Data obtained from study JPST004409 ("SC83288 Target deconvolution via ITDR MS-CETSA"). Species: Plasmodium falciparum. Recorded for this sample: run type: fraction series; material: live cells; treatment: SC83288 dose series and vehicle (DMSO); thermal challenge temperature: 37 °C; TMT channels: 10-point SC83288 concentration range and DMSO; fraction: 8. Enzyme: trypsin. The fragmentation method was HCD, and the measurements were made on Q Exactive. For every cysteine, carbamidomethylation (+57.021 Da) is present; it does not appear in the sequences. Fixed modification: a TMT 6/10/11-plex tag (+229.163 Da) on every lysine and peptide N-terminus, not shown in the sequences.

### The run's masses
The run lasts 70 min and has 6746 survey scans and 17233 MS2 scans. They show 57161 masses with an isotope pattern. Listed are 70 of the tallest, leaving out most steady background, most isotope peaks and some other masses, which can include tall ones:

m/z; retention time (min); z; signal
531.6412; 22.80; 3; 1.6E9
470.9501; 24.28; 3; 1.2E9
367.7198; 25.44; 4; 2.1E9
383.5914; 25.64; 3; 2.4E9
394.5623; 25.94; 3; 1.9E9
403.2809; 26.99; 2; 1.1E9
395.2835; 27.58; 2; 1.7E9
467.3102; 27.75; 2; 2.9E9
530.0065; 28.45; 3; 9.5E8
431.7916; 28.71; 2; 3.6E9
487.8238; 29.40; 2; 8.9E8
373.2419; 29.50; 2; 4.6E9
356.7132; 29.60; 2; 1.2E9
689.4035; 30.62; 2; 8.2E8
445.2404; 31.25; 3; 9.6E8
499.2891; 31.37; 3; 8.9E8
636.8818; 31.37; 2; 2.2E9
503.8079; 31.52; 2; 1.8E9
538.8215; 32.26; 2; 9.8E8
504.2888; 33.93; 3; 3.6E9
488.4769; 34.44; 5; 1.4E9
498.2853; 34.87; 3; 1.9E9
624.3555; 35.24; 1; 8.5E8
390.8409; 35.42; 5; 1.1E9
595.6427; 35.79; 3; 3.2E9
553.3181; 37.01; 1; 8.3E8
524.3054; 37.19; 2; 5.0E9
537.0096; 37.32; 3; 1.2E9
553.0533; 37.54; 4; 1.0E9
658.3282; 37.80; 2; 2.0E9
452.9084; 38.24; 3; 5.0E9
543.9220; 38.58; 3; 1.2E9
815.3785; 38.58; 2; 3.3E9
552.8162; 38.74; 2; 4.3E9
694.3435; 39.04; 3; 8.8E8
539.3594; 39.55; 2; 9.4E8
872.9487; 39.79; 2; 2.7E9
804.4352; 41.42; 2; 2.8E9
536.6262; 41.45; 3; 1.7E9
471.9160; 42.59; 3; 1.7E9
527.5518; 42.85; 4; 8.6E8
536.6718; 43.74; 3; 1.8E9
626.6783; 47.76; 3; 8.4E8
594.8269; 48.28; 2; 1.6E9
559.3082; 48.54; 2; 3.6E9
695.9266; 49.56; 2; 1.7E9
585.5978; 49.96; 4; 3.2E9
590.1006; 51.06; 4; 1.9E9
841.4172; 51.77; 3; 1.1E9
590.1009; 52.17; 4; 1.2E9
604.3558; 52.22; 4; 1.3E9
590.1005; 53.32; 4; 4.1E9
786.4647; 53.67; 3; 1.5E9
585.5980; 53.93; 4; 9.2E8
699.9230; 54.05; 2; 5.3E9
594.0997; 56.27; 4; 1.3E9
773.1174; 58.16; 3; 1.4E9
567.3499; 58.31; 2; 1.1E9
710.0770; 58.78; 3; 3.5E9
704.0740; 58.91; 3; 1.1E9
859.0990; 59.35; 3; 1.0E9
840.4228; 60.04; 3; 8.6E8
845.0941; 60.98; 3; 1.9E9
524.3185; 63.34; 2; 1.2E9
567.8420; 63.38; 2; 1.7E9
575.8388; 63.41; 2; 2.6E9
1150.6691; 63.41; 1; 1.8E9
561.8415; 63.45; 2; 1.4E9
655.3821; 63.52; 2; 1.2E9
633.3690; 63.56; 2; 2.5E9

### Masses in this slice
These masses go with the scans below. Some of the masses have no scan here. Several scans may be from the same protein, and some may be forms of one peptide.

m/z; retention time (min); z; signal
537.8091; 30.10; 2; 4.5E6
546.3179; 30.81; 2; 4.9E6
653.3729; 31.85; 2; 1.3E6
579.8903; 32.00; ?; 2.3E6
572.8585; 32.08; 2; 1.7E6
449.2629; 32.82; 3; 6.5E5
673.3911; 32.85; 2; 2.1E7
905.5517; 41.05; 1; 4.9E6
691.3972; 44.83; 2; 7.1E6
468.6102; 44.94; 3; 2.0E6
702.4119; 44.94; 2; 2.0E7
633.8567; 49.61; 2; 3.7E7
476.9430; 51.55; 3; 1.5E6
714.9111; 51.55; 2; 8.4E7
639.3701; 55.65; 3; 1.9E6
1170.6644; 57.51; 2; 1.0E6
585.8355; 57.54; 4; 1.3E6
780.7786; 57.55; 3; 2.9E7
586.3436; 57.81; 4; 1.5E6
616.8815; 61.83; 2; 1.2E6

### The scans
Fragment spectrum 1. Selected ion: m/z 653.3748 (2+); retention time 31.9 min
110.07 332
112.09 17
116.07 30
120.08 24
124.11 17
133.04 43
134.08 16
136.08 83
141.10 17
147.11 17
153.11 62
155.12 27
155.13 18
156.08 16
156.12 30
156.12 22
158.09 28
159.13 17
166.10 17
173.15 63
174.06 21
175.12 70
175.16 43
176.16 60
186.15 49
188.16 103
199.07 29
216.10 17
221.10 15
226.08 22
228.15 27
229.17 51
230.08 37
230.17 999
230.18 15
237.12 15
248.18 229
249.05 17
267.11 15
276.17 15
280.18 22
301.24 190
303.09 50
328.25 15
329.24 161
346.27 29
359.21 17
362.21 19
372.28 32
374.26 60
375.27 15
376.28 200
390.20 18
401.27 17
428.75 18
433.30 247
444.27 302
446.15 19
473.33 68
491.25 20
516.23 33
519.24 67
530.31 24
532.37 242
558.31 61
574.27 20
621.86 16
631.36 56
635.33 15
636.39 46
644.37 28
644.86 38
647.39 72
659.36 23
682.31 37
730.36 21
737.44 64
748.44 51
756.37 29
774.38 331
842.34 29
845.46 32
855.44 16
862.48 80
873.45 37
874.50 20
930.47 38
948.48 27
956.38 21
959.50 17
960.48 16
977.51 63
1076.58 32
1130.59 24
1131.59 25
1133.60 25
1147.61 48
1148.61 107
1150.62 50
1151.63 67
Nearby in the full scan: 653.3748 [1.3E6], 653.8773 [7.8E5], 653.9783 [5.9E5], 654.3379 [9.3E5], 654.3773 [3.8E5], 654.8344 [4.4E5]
ID: VN(deam)NTDVGK (confidence 99%)
Fragment matches:
  230.17 cleaved tag
  301.24 a1
  329.24 b1
  376.28 y1
  433.30 y2
  444.27 b2
  446.15 int(N(deam)NTD)
  530.31 a3
  532.37 y3
  558.31 b3
  631.36 a4
  644.37 parent-18^2
  644.86 parent-17^2
  647.39 y4
  659.36 b4
  748.44 y5
  756.37 b5-18
  774.38 b5
  845.46 y6-17
  855.44 b6-18
  862.48 y6
  873.45 b6
  930.47 b7
  959.50 y7-18
  960.48 y7-17
  977.51 y7

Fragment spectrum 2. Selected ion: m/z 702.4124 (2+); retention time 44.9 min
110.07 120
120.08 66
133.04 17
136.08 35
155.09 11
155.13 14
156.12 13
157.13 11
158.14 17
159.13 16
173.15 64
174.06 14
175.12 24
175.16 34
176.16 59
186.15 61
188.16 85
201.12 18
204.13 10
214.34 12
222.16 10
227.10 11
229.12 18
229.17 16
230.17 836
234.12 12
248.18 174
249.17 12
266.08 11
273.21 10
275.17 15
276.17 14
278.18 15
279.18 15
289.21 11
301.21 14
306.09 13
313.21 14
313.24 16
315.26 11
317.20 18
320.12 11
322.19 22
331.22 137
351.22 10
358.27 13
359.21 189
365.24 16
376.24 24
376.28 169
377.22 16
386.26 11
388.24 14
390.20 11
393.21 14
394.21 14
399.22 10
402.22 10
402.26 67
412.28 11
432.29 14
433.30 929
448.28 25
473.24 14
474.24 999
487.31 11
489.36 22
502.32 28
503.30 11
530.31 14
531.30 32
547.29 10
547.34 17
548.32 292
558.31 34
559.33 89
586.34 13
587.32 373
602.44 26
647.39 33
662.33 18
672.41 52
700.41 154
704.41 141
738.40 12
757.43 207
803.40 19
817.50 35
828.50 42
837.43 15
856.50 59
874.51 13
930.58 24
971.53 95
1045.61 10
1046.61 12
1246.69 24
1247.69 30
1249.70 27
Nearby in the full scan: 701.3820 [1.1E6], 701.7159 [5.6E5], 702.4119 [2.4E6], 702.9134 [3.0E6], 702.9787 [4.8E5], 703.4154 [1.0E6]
ID: EDLIGVN(deam)GK (confidence 99%)
Fragment matches:
  201.12 int(DL-28)
  229.12 int(DL)
  230.17 cleaved tag
  331.22 a1
  358.27 y1-18
  359.21 b1
  376.28 y1
  399.22 int(DLIG)
  433.30 y2
  474.24 b2
  530.31 y3-18
  531.30 y3-17
  548.32 y3
  559.33 a3
  587.32 b3
  647.39 y4
  672.41 a4
  700.41 b4
  704.41 y5
  757.43 b5
  817.50 y6
  828.50 a6
  856.50 b6
  930.58 y7
  971.53 b7
  1045.61 y8
  1046.61 y8 13C

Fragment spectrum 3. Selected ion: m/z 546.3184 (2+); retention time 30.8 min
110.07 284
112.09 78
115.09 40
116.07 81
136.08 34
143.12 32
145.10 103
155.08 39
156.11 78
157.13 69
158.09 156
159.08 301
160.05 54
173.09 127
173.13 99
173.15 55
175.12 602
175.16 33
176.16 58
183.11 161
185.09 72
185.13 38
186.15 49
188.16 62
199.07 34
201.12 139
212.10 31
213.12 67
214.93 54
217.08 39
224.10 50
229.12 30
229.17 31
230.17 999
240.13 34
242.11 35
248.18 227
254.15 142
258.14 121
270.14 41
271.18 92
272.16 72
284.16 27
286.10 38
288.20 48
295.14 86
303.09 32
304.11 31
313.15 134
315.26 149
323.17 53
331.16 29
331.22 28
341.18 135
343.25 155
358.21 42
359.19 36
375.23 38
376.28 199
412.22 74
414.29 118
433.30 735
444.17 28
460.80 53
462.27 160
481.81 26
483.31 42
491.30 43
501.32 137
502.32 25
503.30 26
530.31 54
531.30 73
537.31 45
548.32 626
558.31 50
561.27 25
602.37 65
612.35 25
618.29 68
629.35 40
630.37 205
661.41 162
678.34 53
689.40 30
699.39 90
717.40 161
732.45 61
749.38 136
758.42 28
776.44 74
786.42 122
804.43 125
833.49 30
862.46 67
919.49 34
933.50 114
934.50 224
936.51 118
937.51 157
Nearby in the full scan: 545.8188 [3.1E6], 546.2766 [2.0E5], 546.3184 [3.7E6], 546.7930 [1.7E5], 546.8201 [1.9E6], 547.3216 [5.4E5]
ID: IASESSLR (confidence 99%)
Fragment matches:
  112.09 imm R-17
  158.09 y1-17
  175.12 y1
  230.17 cleaved tag
  271.18 y2-17
  286.10 int(SES-18)
  288.20 y2
  304.11 int(SES)
  315.26 a1
  331.16 y6-17^2
  343.25 b1
  358.21 y3-17
  375.23 y3
  414.29 b2
  462.27 y4
  483.31 b3-18
  501.32 b3
  537.31 parent-18^2
  602.37 a4
  612.35 b4-18
  630.37 b4
  678.34 y6
  689.40 a5
  699.39 b5-18
  717.40 b5
  749.38 y7
  776.44 a6
  786.42 b6-18
  804.43 b6

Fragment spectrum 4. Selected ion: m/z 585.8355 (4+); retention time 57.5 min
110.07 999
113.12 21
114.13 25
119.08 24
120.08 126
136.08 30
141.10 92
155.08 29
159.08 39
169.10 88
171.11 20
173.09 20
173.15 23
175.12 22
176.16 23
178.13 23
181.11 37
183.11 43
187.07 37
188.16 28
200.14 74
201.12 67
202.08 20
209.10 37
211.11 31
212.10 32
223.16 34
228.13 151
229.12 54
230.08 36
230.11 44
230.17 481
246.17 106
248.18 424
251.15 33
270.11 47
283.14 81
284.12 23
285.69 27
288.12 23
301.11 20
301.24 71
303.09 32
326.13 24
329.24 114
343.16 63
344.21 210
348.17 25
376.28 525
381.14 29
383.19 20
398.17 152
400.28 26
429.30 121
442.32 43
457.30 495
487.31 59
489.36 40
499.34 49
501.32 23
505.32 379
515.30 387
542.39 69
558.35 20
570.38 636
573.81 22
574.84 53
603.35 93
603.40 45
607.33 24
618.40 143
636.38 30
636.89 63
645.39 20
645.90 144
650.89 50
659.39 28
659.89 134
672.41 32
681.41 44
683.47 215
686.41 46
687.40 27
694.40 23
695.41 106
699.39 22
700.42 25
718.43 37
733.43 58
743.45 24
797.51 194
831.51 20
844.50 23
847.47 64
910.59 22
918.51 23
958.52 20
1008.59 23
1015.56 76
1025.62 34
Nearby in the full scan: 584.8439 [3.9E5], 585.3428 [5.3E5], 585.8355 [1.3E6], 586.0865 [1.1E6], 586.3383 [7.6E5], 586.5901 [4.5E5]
ID: NLLINLDATQPANDLEK (confidence 99%)
Fragment matches:
  230.17 cleaved tag
  270.11 int(DAT-18)
  283.14 int(PAN)
  288.12 int(DAT)
  301.11 int(AND)
  343.16 int(NLD)
  344.21 b1
  376.28 y1
  398.17 int(PAND)
  429.30 a2
  457.30 b2
  487.31 y2-18
  505.32 y2
  542.39 a3
  570.38 b3
  618.40 y3
  683.47 b4
  733.43 y4
  797.51 b5
  847.47 y5
  910.59 b6
  918.51 y6
  1008.59 b7-17
  1015.56 y7
  1025.62 b7

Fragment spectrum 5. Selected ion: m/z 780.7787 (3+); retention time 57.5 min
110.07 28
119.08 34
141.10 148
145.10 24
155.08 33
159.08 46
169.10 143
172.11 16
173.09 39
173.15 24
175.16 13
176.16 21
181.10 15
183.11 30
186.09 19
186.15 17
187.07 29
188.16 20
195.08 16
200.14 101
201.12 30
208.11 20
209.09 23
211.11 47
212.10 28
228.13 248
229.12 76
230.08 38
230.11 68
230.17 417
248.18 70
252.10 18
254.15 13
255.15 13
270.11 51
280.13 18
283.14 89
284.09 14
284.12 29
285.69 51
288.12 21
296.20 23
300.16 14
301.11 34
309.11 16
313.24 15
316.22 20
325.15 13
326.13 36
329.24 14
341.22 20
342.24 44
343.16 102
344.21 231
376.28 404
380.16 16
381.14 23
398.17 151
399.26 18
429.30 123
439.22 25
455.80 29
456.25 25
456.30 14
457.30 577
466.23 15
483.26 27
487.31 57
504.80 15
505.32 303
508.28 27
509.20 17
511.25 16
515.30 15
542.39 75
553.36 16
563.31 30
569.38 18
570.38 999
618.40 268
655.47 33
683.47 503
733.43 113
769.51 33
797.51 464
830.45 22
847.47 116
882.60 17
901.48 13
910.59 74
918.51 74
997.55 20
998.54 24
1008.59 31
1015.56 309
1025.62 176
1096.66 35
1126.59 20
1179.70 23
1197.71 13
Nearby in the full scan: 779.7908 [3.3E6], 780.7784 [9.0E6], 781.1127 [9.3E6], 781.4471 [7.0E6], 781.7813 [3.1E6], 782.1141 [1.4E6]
The same neutral mass as scan 4, in a different charge state and at about the same time. The peaks in common include that scan's b7, y1, y2, y3, y4, y5, y6 and y7.
ID: NLLINLDATQPANDLEK (confidence 99%)
Fragment matches:
  141.10 int(PA-28)
  145.10 int(AT-28)
  155.08 int(AT-18)
  159.08 int(DA-28)
  169.10 int(PA)
  173.09 int(AT)
  186.09 int(AN)
  187.07 int(DA)
  200.14 int(IN-28)
  201.12 int(LD-28)
  212.10 int(TQ-18)
  228.13 int(IN)
  229.12 int(LD)
  230.08 int(ND)
  230.11 int(TQ)
  230.17 cleaved tag
  270.11 int(DAT-18)
  283.14 int(PAN)
  288.12 int(DAT)
  300.16 int(LDA)
  301.11 int(AND)
  316.22 a1
  341.22 int(LIN)
  343.16 int(NLD)
  344.21 b1
  376.28 y1
  398.17 int(PAND)
  429.30 a2
  456.25 int(INLD)
  457.30 b2
  487.31 y2-18
  505.32 y2
  508.28 y7^2
  511.25 int(PANDL)
  542.39 a3
  553.36 b3-17
  563.31 y8-18^2
  570.38 b3
  618.40 y3
  655.47 a4
  683.47 b4
  733.43 y4
  769.51 a5
  797.51 b5
  830.45 y5-17
  847.47 y5
  882.60 a6
  901.48 y6-17
  910.59 b6
  918.51 y6
  997.55 y7-18
  998.54 y7-17
  1008.59 b7-17
  1015.56 y7
  1025.62 b7
  1096.66 b8
  1126.59 y8-17
  1179.70 b9-18
  1197.71 b9

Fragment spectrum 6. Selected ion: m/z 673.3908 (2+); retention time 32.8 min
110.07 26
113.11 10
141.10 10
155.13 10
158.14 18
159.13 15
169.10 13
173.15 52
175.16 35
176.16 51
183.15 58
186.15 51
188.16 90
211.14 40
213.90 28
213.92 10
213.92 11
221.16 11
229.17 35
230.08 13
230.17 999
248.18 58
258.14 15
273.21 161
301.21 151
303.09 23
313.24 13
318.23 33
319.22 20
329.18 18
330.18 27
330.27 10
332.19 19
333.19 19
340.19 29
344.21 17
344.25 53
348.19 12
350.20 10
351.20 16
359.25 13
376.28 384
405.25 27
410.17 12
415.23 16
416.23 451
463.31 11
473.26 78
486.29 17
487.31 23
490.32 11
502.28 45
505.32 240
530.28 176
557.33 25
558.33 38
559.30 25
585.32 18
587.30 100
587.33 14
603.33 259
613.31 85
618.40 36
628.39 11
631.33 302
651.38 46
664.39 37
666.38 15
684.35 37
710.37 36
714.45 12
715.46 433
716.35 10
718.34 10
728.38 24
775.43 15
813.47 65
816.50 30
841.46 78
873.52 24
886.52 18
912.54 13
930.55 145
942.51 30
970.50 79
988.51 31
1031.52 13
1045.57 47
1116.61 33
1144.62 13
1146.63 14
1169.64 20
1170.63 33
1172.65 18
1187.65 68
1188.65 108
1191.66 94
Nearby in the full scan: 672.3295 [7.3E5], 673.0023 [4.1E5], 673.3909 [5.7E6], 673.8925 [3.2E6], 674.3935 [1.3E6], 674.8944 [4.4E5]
ID: AN(deam)GGTPIEK (confidence 99%)
Fragment matches:
  183.15 int(PI-28)
  211.14 int(PI)
  230.08 int(N(deam)GG)
  230.17 cleaved tag
  273.21 a1
  301.21 b1
  340.19 int(PIE)
  359.25 y1-17
  376.28 y1
  416.23 b2
  473.26 b3
  487.31 y2-18
  502.28 a4
  505.32 y2
  530.28 b4
  603.33 a5
  613.31 b5-18
  618.40 y3
  631.33 b5
  664.39 parent-18^2
  710.37 b6-18
  715.46 y4
  728.38 b6
  813.47 a7
  816.50 y5
  841.46 b7
  873.52 y6
  912.54 y7-18
  930.55 y7
  942.51 a8
  970.50 b8
  1045.57 y8

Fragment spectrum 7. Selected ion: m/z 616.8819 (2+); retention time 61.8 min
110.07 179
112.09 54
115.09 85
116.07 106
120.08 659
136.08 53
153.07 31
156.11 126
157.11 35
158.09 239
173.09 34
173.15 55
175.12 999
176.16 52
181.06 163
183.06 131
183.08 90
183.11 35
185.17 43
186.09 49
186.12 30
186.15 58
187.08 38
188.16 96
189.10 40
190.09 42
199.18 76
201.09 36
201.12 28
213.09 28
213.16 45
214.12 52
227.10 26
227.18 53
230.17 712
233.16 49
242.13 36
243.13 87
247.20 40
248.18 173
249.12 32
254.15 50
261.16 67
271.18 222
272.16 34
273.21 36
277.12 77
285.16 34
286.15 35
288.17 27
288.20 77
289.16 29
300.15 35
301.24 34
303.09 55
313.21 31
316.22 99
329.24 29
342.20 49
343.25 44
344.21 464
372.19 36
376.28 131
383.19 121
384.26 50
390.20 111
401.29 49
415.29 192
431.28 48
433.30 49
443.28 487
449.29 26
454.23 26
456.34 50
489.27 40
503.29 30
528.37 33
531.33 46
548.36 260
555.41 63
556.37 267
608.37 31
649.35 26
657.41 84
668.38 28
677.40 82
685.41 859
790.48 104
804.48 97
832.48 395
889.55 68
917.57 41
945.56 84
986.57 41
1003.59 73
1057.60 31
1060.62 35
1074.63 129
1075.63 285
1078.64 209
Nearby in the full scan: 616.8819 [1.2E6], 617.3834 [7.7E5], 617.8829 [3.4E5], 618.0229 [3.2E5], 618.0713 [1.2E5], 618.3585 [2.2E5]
ID: NVIEFLLR (confidence 99%)
Fragment matches:
  112.09 imm R-17
  120.08 imm F
  157.11 y1-18
  158.09 y1-17
  175.12 y1
  185.17 int(VI-28)
  199.18 int(LL-28)
  213.16 int(VI)
  227.18 int(LL)
  230.17 cleaved tag
  233.16 int(FL-28)
  243.13 int(IE)
  249.12 int(EF-28)
  261.16 int(FL)
  271.18 y2-17
  277.12 int(EF)
  288.20 y2
  316.22 a1
  342.20 int(VIE)
  344.21 b1
  372.19 int(IEF-18)
  384.26 y3-17
  390.20 int(IEF)
  401.29 y3
  415.29 a2
  443.28 b2
  489.27 int(VIEF)
  503.29 int(IEFL)
  528.37 a3
  531.33 y4-17
  548.36 y4
  556.37 b3
  608.37 parent-17^2
  657.41 a4
  668.38 b4-17
  677.40 y5
  685.41 b4
  790.48 y6
  804.48 a5
  832.48 b5
  889.55 y7
  917.57 a6
  945.56 b6

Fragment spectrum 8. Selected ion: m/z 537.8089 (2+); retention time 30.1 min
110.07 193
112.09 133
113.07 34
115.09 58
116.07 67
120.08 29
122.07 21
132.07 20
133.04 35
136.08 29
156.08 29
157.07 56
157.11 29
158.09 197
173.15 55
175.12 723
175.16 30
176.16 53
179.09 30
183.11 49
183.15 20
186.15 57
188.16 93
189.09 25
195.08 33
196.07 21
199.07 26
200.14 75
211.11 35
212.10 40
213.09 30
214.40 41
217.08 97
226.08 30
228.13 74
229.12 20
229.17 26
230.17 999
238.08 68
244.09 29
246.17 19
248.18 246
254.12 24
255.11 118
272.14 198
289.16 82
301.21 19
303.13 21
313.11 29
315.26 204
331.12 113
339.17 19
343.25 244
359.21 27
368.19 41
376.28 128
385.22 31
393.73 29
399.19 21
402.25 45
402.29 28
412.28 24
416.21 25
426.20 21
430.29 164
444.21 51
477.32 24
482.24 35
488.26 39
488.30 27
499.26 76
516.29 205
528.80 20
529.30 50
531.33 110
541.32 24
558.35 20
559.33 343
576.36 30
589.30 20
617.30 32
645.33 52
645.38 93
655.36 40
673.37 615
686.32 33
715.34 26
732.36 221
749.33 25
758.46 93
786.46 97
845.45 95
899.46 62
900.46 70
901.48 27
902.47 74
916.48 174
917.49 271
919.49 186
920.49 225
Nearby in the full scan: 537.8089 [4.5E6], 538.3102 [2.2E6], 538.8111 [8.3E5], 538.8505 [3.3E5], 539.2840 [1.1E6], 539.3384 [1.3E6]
ID: ISENLNR (confidence 99%)
Fragment matches:
  112.09 imm R-17
  157.11 y1-18
  158.09 y1-17
  175.12 y1
  189.09 int(SE-28)
  199.07 int(SE-18)
  200.14 int(NL-28)
  217.08 int(SE)
  226.08 int(EN-18)
  228.13 int(NL)
  230.17 cleaved tag
  244.09 int(EN)
  272.14 y2-17
  289.16 y2
  313.11 int(SEN-18)
  315.26 a1
  331.12 int(SEN)
  343.25 b1
  385.22 y3-17
  402.25 y3
  402.29 a2
  412.28 b2-18
  430.29 b2
  444.21 int(SENL)
  499.26 y4-17
  516.29 y4
  528.80 parent-18^2
  529.30 parent-17^2
  531.33 a3
  541.32 b3-18
  559.33 b3
  645.33 y5
  645.38 a4
  655.36 b4-18
  673.37 b4
  715.34 y6-17
  732.36 y6
  758.46 a5
  786.46 b5

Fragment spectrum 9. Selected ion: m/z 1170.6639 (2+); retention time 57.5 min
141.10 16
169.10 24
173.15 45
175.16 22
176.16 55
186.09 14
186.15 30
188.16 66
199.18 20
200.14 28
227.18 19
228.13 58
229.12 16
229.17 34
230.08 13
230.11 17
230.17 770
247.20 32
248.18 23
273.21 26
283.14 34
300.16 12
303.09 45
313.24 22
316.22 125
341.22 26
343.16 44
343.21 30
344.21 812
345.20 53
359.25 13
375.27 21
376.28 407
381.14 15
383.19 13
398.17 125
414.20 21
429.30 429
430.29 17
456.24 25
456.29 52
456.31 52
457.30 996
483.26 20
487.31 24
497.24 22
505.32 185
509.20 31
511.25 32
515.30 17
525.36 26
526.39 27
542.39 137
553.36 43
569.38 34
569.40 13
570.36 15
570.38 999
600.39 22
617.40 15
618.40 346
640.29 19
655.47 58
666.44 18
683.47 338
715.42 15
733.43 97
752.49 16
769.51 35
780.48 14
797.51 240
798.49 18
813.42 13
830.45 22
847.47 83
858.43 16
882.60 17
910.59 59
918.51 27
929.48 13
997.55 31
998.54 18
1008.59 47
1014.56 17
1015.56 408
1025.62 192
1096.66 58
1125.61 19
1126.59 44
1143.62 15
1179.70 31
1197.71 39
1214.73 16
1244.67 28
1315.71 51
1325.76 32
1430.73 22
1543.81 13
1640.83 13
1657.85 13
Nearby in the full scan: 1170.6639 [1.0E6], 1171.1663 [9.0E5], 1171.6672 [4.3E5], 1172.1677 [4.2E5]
Same neutral mass as scan 4, at another charge and at about the same time. The peaks in common include scan 4's b7, y1, y2, y3, y4, y5, y6 and y7.
ID: NLLINLDATQPANDLEK (confidence 99%)
Fragment matches:
  141.10 int(PA-28)
  169.10 int(PA)
  186.09 int(AN)
  199.18 int(LL-28)
  200.14 int(IN-28)
  227.18 int(LL)
  228.13 int(IN)
  229.12 int(LD)
  230.08 int(ND)
  230.11 int(TQ)
  230.17 cleaved tag
  283.14 int(PAN)
  300.16 int(LDA)
  316.22 a1
  341.22 int(LIN)
  343.16 int(NLD)
  344.21 b1
  359.25 y1-17
  376.28 y1
  398.17 int(PAND)
  414.20 int(NLDA)
  429.30 a2
  456.24 int(INLD)
  457.30 b2
  487.31 y2-18
  505.32 y2
  511.25 int(PANDL)
  542.39 a3
  553.36 b3-17
  570.38 b3
  600.39 y3-18
  618.40 y3
  640.29 int(PANDLE)
  655.47 a4
  666.44 b4-17
  683.47 b4
  715.42 y4-18
  733.43 y4
  769.51 a5
  780.48 b5-17
  797.51 b5
  830.45 y5-17
  847.47 y5
  882.60 a6
  910.59 b6
  918.51 y6
  997.55 y7-18
  998.54 y7-17
  1008.59 b7-17
  1015.56 y7
  1025.62 b7
  1096.66 b8
  1125.61 y8-18
  1126.59 y8-17
  1143.62 y8
  1179.70 b9-18
  1197.71 b9
  1244.67 y9
  1315.71 y10
  1325.76 b10
  1430.73 y11
  1543.81 y12
  1640.83 y13-17
  1657.85 y13

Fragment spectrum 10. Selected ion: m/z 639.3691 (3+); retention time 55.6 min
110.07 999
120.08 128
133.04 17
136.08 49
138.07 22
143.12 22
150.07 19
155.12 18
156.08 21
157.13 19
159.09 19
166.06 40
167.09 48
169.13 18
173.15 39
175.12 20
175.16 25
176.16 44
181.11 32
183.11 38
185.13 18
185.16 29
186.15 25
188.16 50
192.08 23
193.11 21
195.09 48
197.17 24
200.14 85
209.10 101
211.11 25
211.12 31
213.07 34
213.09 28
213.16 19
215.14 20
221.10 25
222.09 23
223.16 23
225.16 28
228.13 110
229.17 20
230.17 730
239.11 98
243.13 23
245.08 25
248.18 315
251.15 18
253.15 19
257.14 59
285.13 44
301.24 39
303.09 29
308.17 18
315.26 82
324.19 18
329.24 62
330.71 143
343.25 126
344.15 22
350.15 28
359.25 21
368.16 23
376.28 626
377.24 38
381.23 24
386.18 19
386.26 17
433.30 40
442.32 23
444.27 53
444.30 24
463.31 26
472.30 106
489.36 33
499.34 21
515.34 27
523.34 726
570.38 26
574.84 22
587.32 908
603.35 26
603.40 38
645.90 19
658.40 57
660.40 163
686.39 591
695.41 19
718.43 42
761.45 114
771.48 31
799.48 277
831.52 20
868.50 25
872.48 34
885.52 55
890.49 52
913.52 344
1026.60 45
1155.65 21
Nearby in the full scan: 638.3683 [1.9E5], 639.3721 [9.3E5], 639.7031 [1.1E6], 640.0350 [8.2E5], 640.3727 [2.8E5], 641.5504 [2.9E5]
ID: IEDVLNIETHFK (confidence 99%)
Fragment matches:
  110.07 imm H
  120.08 imm F
  185.16 int(VL-28)
  200.14 int(LN-28)
  211.12 int(TH-28)
  213.16 int(VL)
  215.14 int(IE-28)
  221.10 int(TH-18)
  228.13 int(LN)
  230.17 cleaved tag
  239.11 int(TH)
  243.13 int(IE)
  245.08 int(ED)
  257.14 int(HF-28)
  285.13 int(HF)
  315.26 a1
  330.71 y3^2
  343.25 b1
  344.15 int(EDV)
  350.15 int(ETH-18)
  359.25 y1-17
  368.16 int(ETH)
  376.28 y1
  381.23 y4^2
  386.18 int(THF)
  444.30 a2
  472.30 b2
  523.34 y2
  587.32 b3
  658.40 a4
  660.40 y3
  686.39 b4
  761.45 y4
  771.48 a5
  799.48 b5
  872.48 y5-18
  885.52 a6
  890.49 y5
  913.52 b6
  1026.60 b7
  1155.65 b8

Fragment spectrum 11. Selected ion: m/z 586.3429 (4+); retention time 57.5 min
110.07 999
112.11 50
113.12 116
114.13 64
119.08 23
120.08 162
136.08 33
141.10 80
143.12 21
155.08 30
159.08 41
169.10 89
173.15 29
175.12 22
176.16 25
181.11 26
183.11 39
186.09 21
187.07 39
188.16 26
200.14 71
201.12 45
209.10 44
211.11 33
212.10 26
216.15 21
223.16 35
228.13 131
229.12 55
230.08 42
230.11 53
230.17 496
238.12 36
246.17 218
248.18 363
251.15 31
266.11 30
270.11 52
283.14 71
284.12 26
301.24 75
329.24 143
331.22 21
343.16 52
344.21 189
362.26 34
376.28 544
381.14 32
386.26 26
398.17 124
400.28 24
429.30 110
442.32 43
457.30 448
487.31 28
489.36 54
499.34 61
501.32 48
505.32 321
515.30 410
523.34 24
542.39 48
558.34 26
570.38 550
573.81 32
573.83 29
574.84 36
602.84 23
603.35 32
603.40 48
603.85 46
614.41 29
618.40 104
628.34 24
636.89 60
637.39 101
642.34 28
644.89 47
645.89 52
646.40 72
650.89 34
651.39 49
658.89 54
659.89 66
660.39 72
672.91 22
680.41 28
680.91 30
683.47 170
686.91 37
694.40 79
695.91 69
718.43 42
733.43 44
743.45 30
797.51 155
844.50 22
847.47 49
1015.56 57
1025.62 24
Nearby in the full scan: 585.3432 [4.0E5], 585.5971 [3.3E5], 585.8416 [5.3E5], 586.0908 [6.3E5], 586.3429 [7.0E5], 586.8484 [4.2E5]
ID: NLLINLDATQPANDLEK as its M+2 isotope (confidence 90%)
Fragment matches:
  230.17 cleaved tag
  283.14 int(PAN)
  343.16 int(NLD)
  344.21 b1
  376.28 y1
  398.17 int(PAND)
  429.30 a2
  457.30 b2
  487.31 y2-18
  505.32 y2
  542.39 a3
  570.38 b3
  618.40 y3
  683.47 b4
  733.43 y4
  797.51 b5
  847.47 y5
  1015.56 y7
  1025.62 b7

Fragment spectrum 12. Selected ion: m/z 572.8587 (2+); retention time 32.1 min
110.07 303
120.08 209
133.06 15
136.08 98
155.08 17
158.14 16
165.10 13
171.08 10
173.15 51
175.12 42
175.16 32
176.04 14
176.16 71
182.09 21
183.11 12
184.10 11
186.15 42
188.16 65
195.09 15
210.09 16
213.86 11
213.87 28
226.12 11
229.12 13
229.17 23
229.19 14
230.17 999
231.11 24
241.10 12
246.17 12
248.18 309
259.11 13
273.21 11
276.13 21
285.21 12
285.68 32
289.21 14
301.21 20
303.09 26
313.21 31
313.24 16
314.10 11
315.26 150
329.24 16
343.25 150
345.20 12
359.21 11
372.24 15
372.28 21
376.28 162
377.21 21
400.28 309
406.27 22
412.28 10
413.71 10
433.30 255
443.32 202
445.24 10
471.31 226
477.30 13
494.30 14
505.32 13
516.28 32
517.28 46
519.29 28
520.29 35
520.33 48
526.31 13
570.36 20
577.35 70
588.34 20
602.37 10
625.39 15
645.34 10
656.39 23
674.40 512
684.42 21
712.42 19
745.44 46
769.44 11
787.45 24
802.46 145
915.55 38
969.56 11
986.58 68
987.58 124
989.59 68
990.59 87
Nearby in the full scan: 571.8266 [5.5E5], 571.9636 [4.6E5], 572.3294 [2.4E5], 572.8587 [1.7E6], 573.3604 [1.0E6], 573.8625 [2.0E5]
ID: LGAPGSGK (confidence 99%)
Fragment matches:
  226.12 int(GAP)
  230.17 cleaved tag
  315.26 a1
  343.25 b1
  372.28 a2
  376.28 y1
  400.28 b2
  433.30 y2
  443.32 a3
  471.31 b3
  520.33 y3
  577.35 y4
  625.39 b5
  656.39 y5-18
  674.40 y5
  684.42 a6
  712.42 b6
  745.44 y6
  769.44 b7
  802.46 y7

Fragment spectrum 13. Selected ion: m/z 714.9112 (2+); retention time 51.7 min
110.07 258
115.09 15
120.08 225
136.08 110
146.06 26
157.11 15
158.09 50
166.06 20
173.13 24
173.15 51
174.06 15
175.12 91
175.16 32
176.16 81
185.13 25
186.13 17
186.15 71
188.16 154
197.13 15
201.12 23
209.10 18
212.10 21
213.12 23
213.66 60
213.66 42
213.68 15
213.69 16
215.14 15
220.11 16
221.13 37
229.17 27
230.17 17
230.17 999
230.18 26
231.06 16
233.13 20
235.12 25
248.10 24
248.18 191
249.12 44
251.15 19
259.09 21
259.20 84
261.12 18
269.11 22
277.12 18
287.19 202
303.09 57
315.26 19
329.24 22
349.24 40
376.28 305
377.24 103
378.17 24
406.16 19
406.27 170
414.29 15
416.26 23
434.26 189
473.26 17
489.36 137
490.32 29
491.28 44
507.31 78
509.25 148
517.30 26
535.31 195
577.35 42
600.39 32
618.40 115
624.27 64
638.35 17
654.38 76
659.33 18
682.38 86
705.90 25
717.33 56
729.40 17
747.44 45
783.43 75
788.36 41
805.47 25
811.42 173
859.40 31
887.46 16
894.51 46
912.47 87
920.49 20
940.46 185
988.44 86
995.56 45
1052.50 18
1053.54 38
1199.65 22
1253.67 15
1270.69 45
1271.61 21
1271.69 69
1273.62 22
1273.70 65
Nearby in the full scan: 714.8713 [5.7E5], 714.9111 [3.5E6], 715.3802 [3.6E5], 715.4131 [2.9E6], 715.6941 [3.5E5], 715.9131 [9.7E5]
ID: GFTFEELK (confidence 99%)
Fragment matches:
  120.08 imm F
  230.17 cleaved tag
  259.20 a1
  287.19 b1
  376.28 y1
  378.17 int(TFE)
  406.16 int(FEE)
  406.27 a2
  434.26 b2
  489.36 y2
  507.31 a3
  517.30 b3-18
  535.31 b3
  600.39 y3-18
  618.40 y3
  654.38 a4
  682.38 b4
  705.90 parent-18^2
  747.44 y4
  783.43 a5
  811.42 b5
  894.51 y5
  912.47 a6
  940.46 b6
  995.56 y6
  1053.54 b7

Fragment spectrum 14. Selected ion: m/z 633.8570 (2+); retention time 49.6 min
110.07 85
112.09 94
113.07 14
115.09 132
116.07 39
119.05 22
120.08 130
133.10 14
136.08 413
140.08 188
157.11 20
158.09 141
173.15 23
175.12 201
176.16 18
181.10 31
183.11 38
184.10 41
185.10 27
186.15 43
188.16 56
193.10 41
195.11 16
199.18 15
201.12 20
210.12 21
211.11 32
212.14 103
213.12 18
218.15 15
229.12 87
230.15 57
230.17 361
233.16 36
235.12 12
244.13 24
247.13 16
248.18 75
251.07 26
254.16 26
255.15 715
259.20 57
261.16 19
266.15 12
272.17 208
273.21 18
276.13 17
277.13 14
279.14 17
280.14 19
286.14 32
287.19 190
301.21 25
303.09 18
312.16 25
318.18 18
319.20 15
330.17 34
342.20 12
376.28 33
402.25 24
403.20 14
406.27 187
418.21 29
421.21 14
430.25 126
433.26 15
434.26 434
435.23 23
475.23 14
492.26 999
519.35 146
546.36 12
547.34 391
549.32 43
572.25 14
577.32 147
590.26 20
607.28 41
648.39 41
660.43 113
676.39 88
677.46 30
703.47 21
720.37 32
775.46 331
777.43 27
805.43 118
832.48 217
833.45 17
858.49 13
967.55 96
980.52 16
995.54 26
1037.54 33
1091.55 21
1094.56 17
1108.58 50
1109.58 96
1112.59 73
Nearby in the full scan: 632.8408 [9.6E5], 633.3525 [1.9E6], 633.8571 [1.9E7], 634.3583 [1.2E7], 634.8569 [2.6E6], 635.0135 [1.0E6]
ID: GFILDGYPR (confidence 99%)
Fragment matches:
  112.09 imm R-17
  120.08 imm F
  136.08 imm Y
  157.11 y1-18
  158.09 y1-17
  175.12 y1
  201.12 int(LD-28)
  229.12 int(LD)
  230.17 cleaved tag
  233.16 int(FI-28)
  254.16 y2-18
  255.15 y2-17
  259.20 a1
  261.16 int(FI)
  272.17 y2
  286.14 int(LDG)
  287.19 b1
  342.20 int(ILD)
  406.27 a2
  418.21 y3-17
  434.26 b2
  435.23 y3
  475.23 y4-17
  492.26 y4
  519.35 a3
  547.34 b3
  590.26 y5-17
  607.28 y5
  660.43 b4
  720.37 y6
  775.46 b5
  832.48 b6
  833.45 y7
  967.55 a7
  980.52 y8
  995.54 b7

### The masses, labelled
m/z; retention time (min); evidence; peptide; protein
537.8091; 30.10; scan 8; ISENLNR; Merozoite surface protein MSA180 (Q8IJQ4)
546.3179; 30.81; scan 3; IASESSLR; RuvB-like helicase (Q8ID85)
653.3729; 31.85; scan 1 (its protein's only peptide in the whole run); VN(deam)NTDVGK; Fam-a protein (Q8IKK1) (rests on one peptide)
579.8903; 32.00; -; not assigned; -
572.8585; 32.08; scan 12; LGAPGSGK; AK1
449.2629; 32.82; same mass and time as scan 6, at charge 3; AN(deam)GGTPIEK; 60S ribosomal protein L13 (Q8IAX6)
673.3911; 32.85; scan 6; AN(deam)GGTPIEK; 60S ribosomal protein L13 (Q8IAX6)
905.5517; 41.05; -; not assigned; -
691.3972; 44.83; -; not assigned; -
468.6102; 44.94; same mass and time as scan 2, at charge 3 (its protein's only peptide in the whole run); EDLIGVN(deam)GK; L-lactate dehydrogenase (Q6VVP7) (rests on one peptide)
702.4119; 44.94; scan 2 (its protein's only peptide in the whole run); EDLIGVN(deam)GK; L-lactate dehydrogenase (Q6VVP7) (rests on one peptide)
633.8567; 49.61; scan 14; GFILDGYPR; AK1
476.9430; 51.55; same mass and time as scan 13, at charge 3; GFTFEELK; 60S ribosomal protein L13 (Q8IAX6)
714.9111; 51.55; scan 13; GFTFEELK; 60S ribosomal protein L13 (Q8IAX6)
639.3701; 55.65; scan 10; IEDVLNIETHFK; DNA-directed RNA polymerase III subunit RPC8, putative (Q8IIV5)
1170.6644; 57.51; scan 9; NLLINLDATQPANDLEK; AK1
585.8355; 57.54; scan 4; NLLINLDATQPANDLEK; AK1
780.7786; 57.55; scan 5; NLLINLDATQPANDLEK; AK1
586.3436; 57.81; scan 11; NLLINLDATQPANDLEK as its M+2 isotope; AK1
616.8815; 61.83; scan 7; NVIEFLLR; DNA-directed RNA polymerase III subunit RPC8, putative (Q8IIV5)

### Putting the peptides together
- Scans 4, 5, 9, 11, 12 and 14: 3 peptides of Adenylate kinase 1 (AK1, Q8IJV6). These scans cover residues 34-41, 108-116 and 218-234 of its 242 residues.
- Scans 6 and 13: 2 peptides of 60S ribosomal protein L13 (PF3D7_0814000, Q8IAX6). These scans cover residues 44-52 and 73-80 of its 215 residues.
- Scans 7 and 10: 2 peptides of DNA-directed RNA polymerase III subunit RPC8, putative (PF3D7_1104700.1, Q8IIV5). These scans cover residues 7-18 and 24-31 of its 186 residues.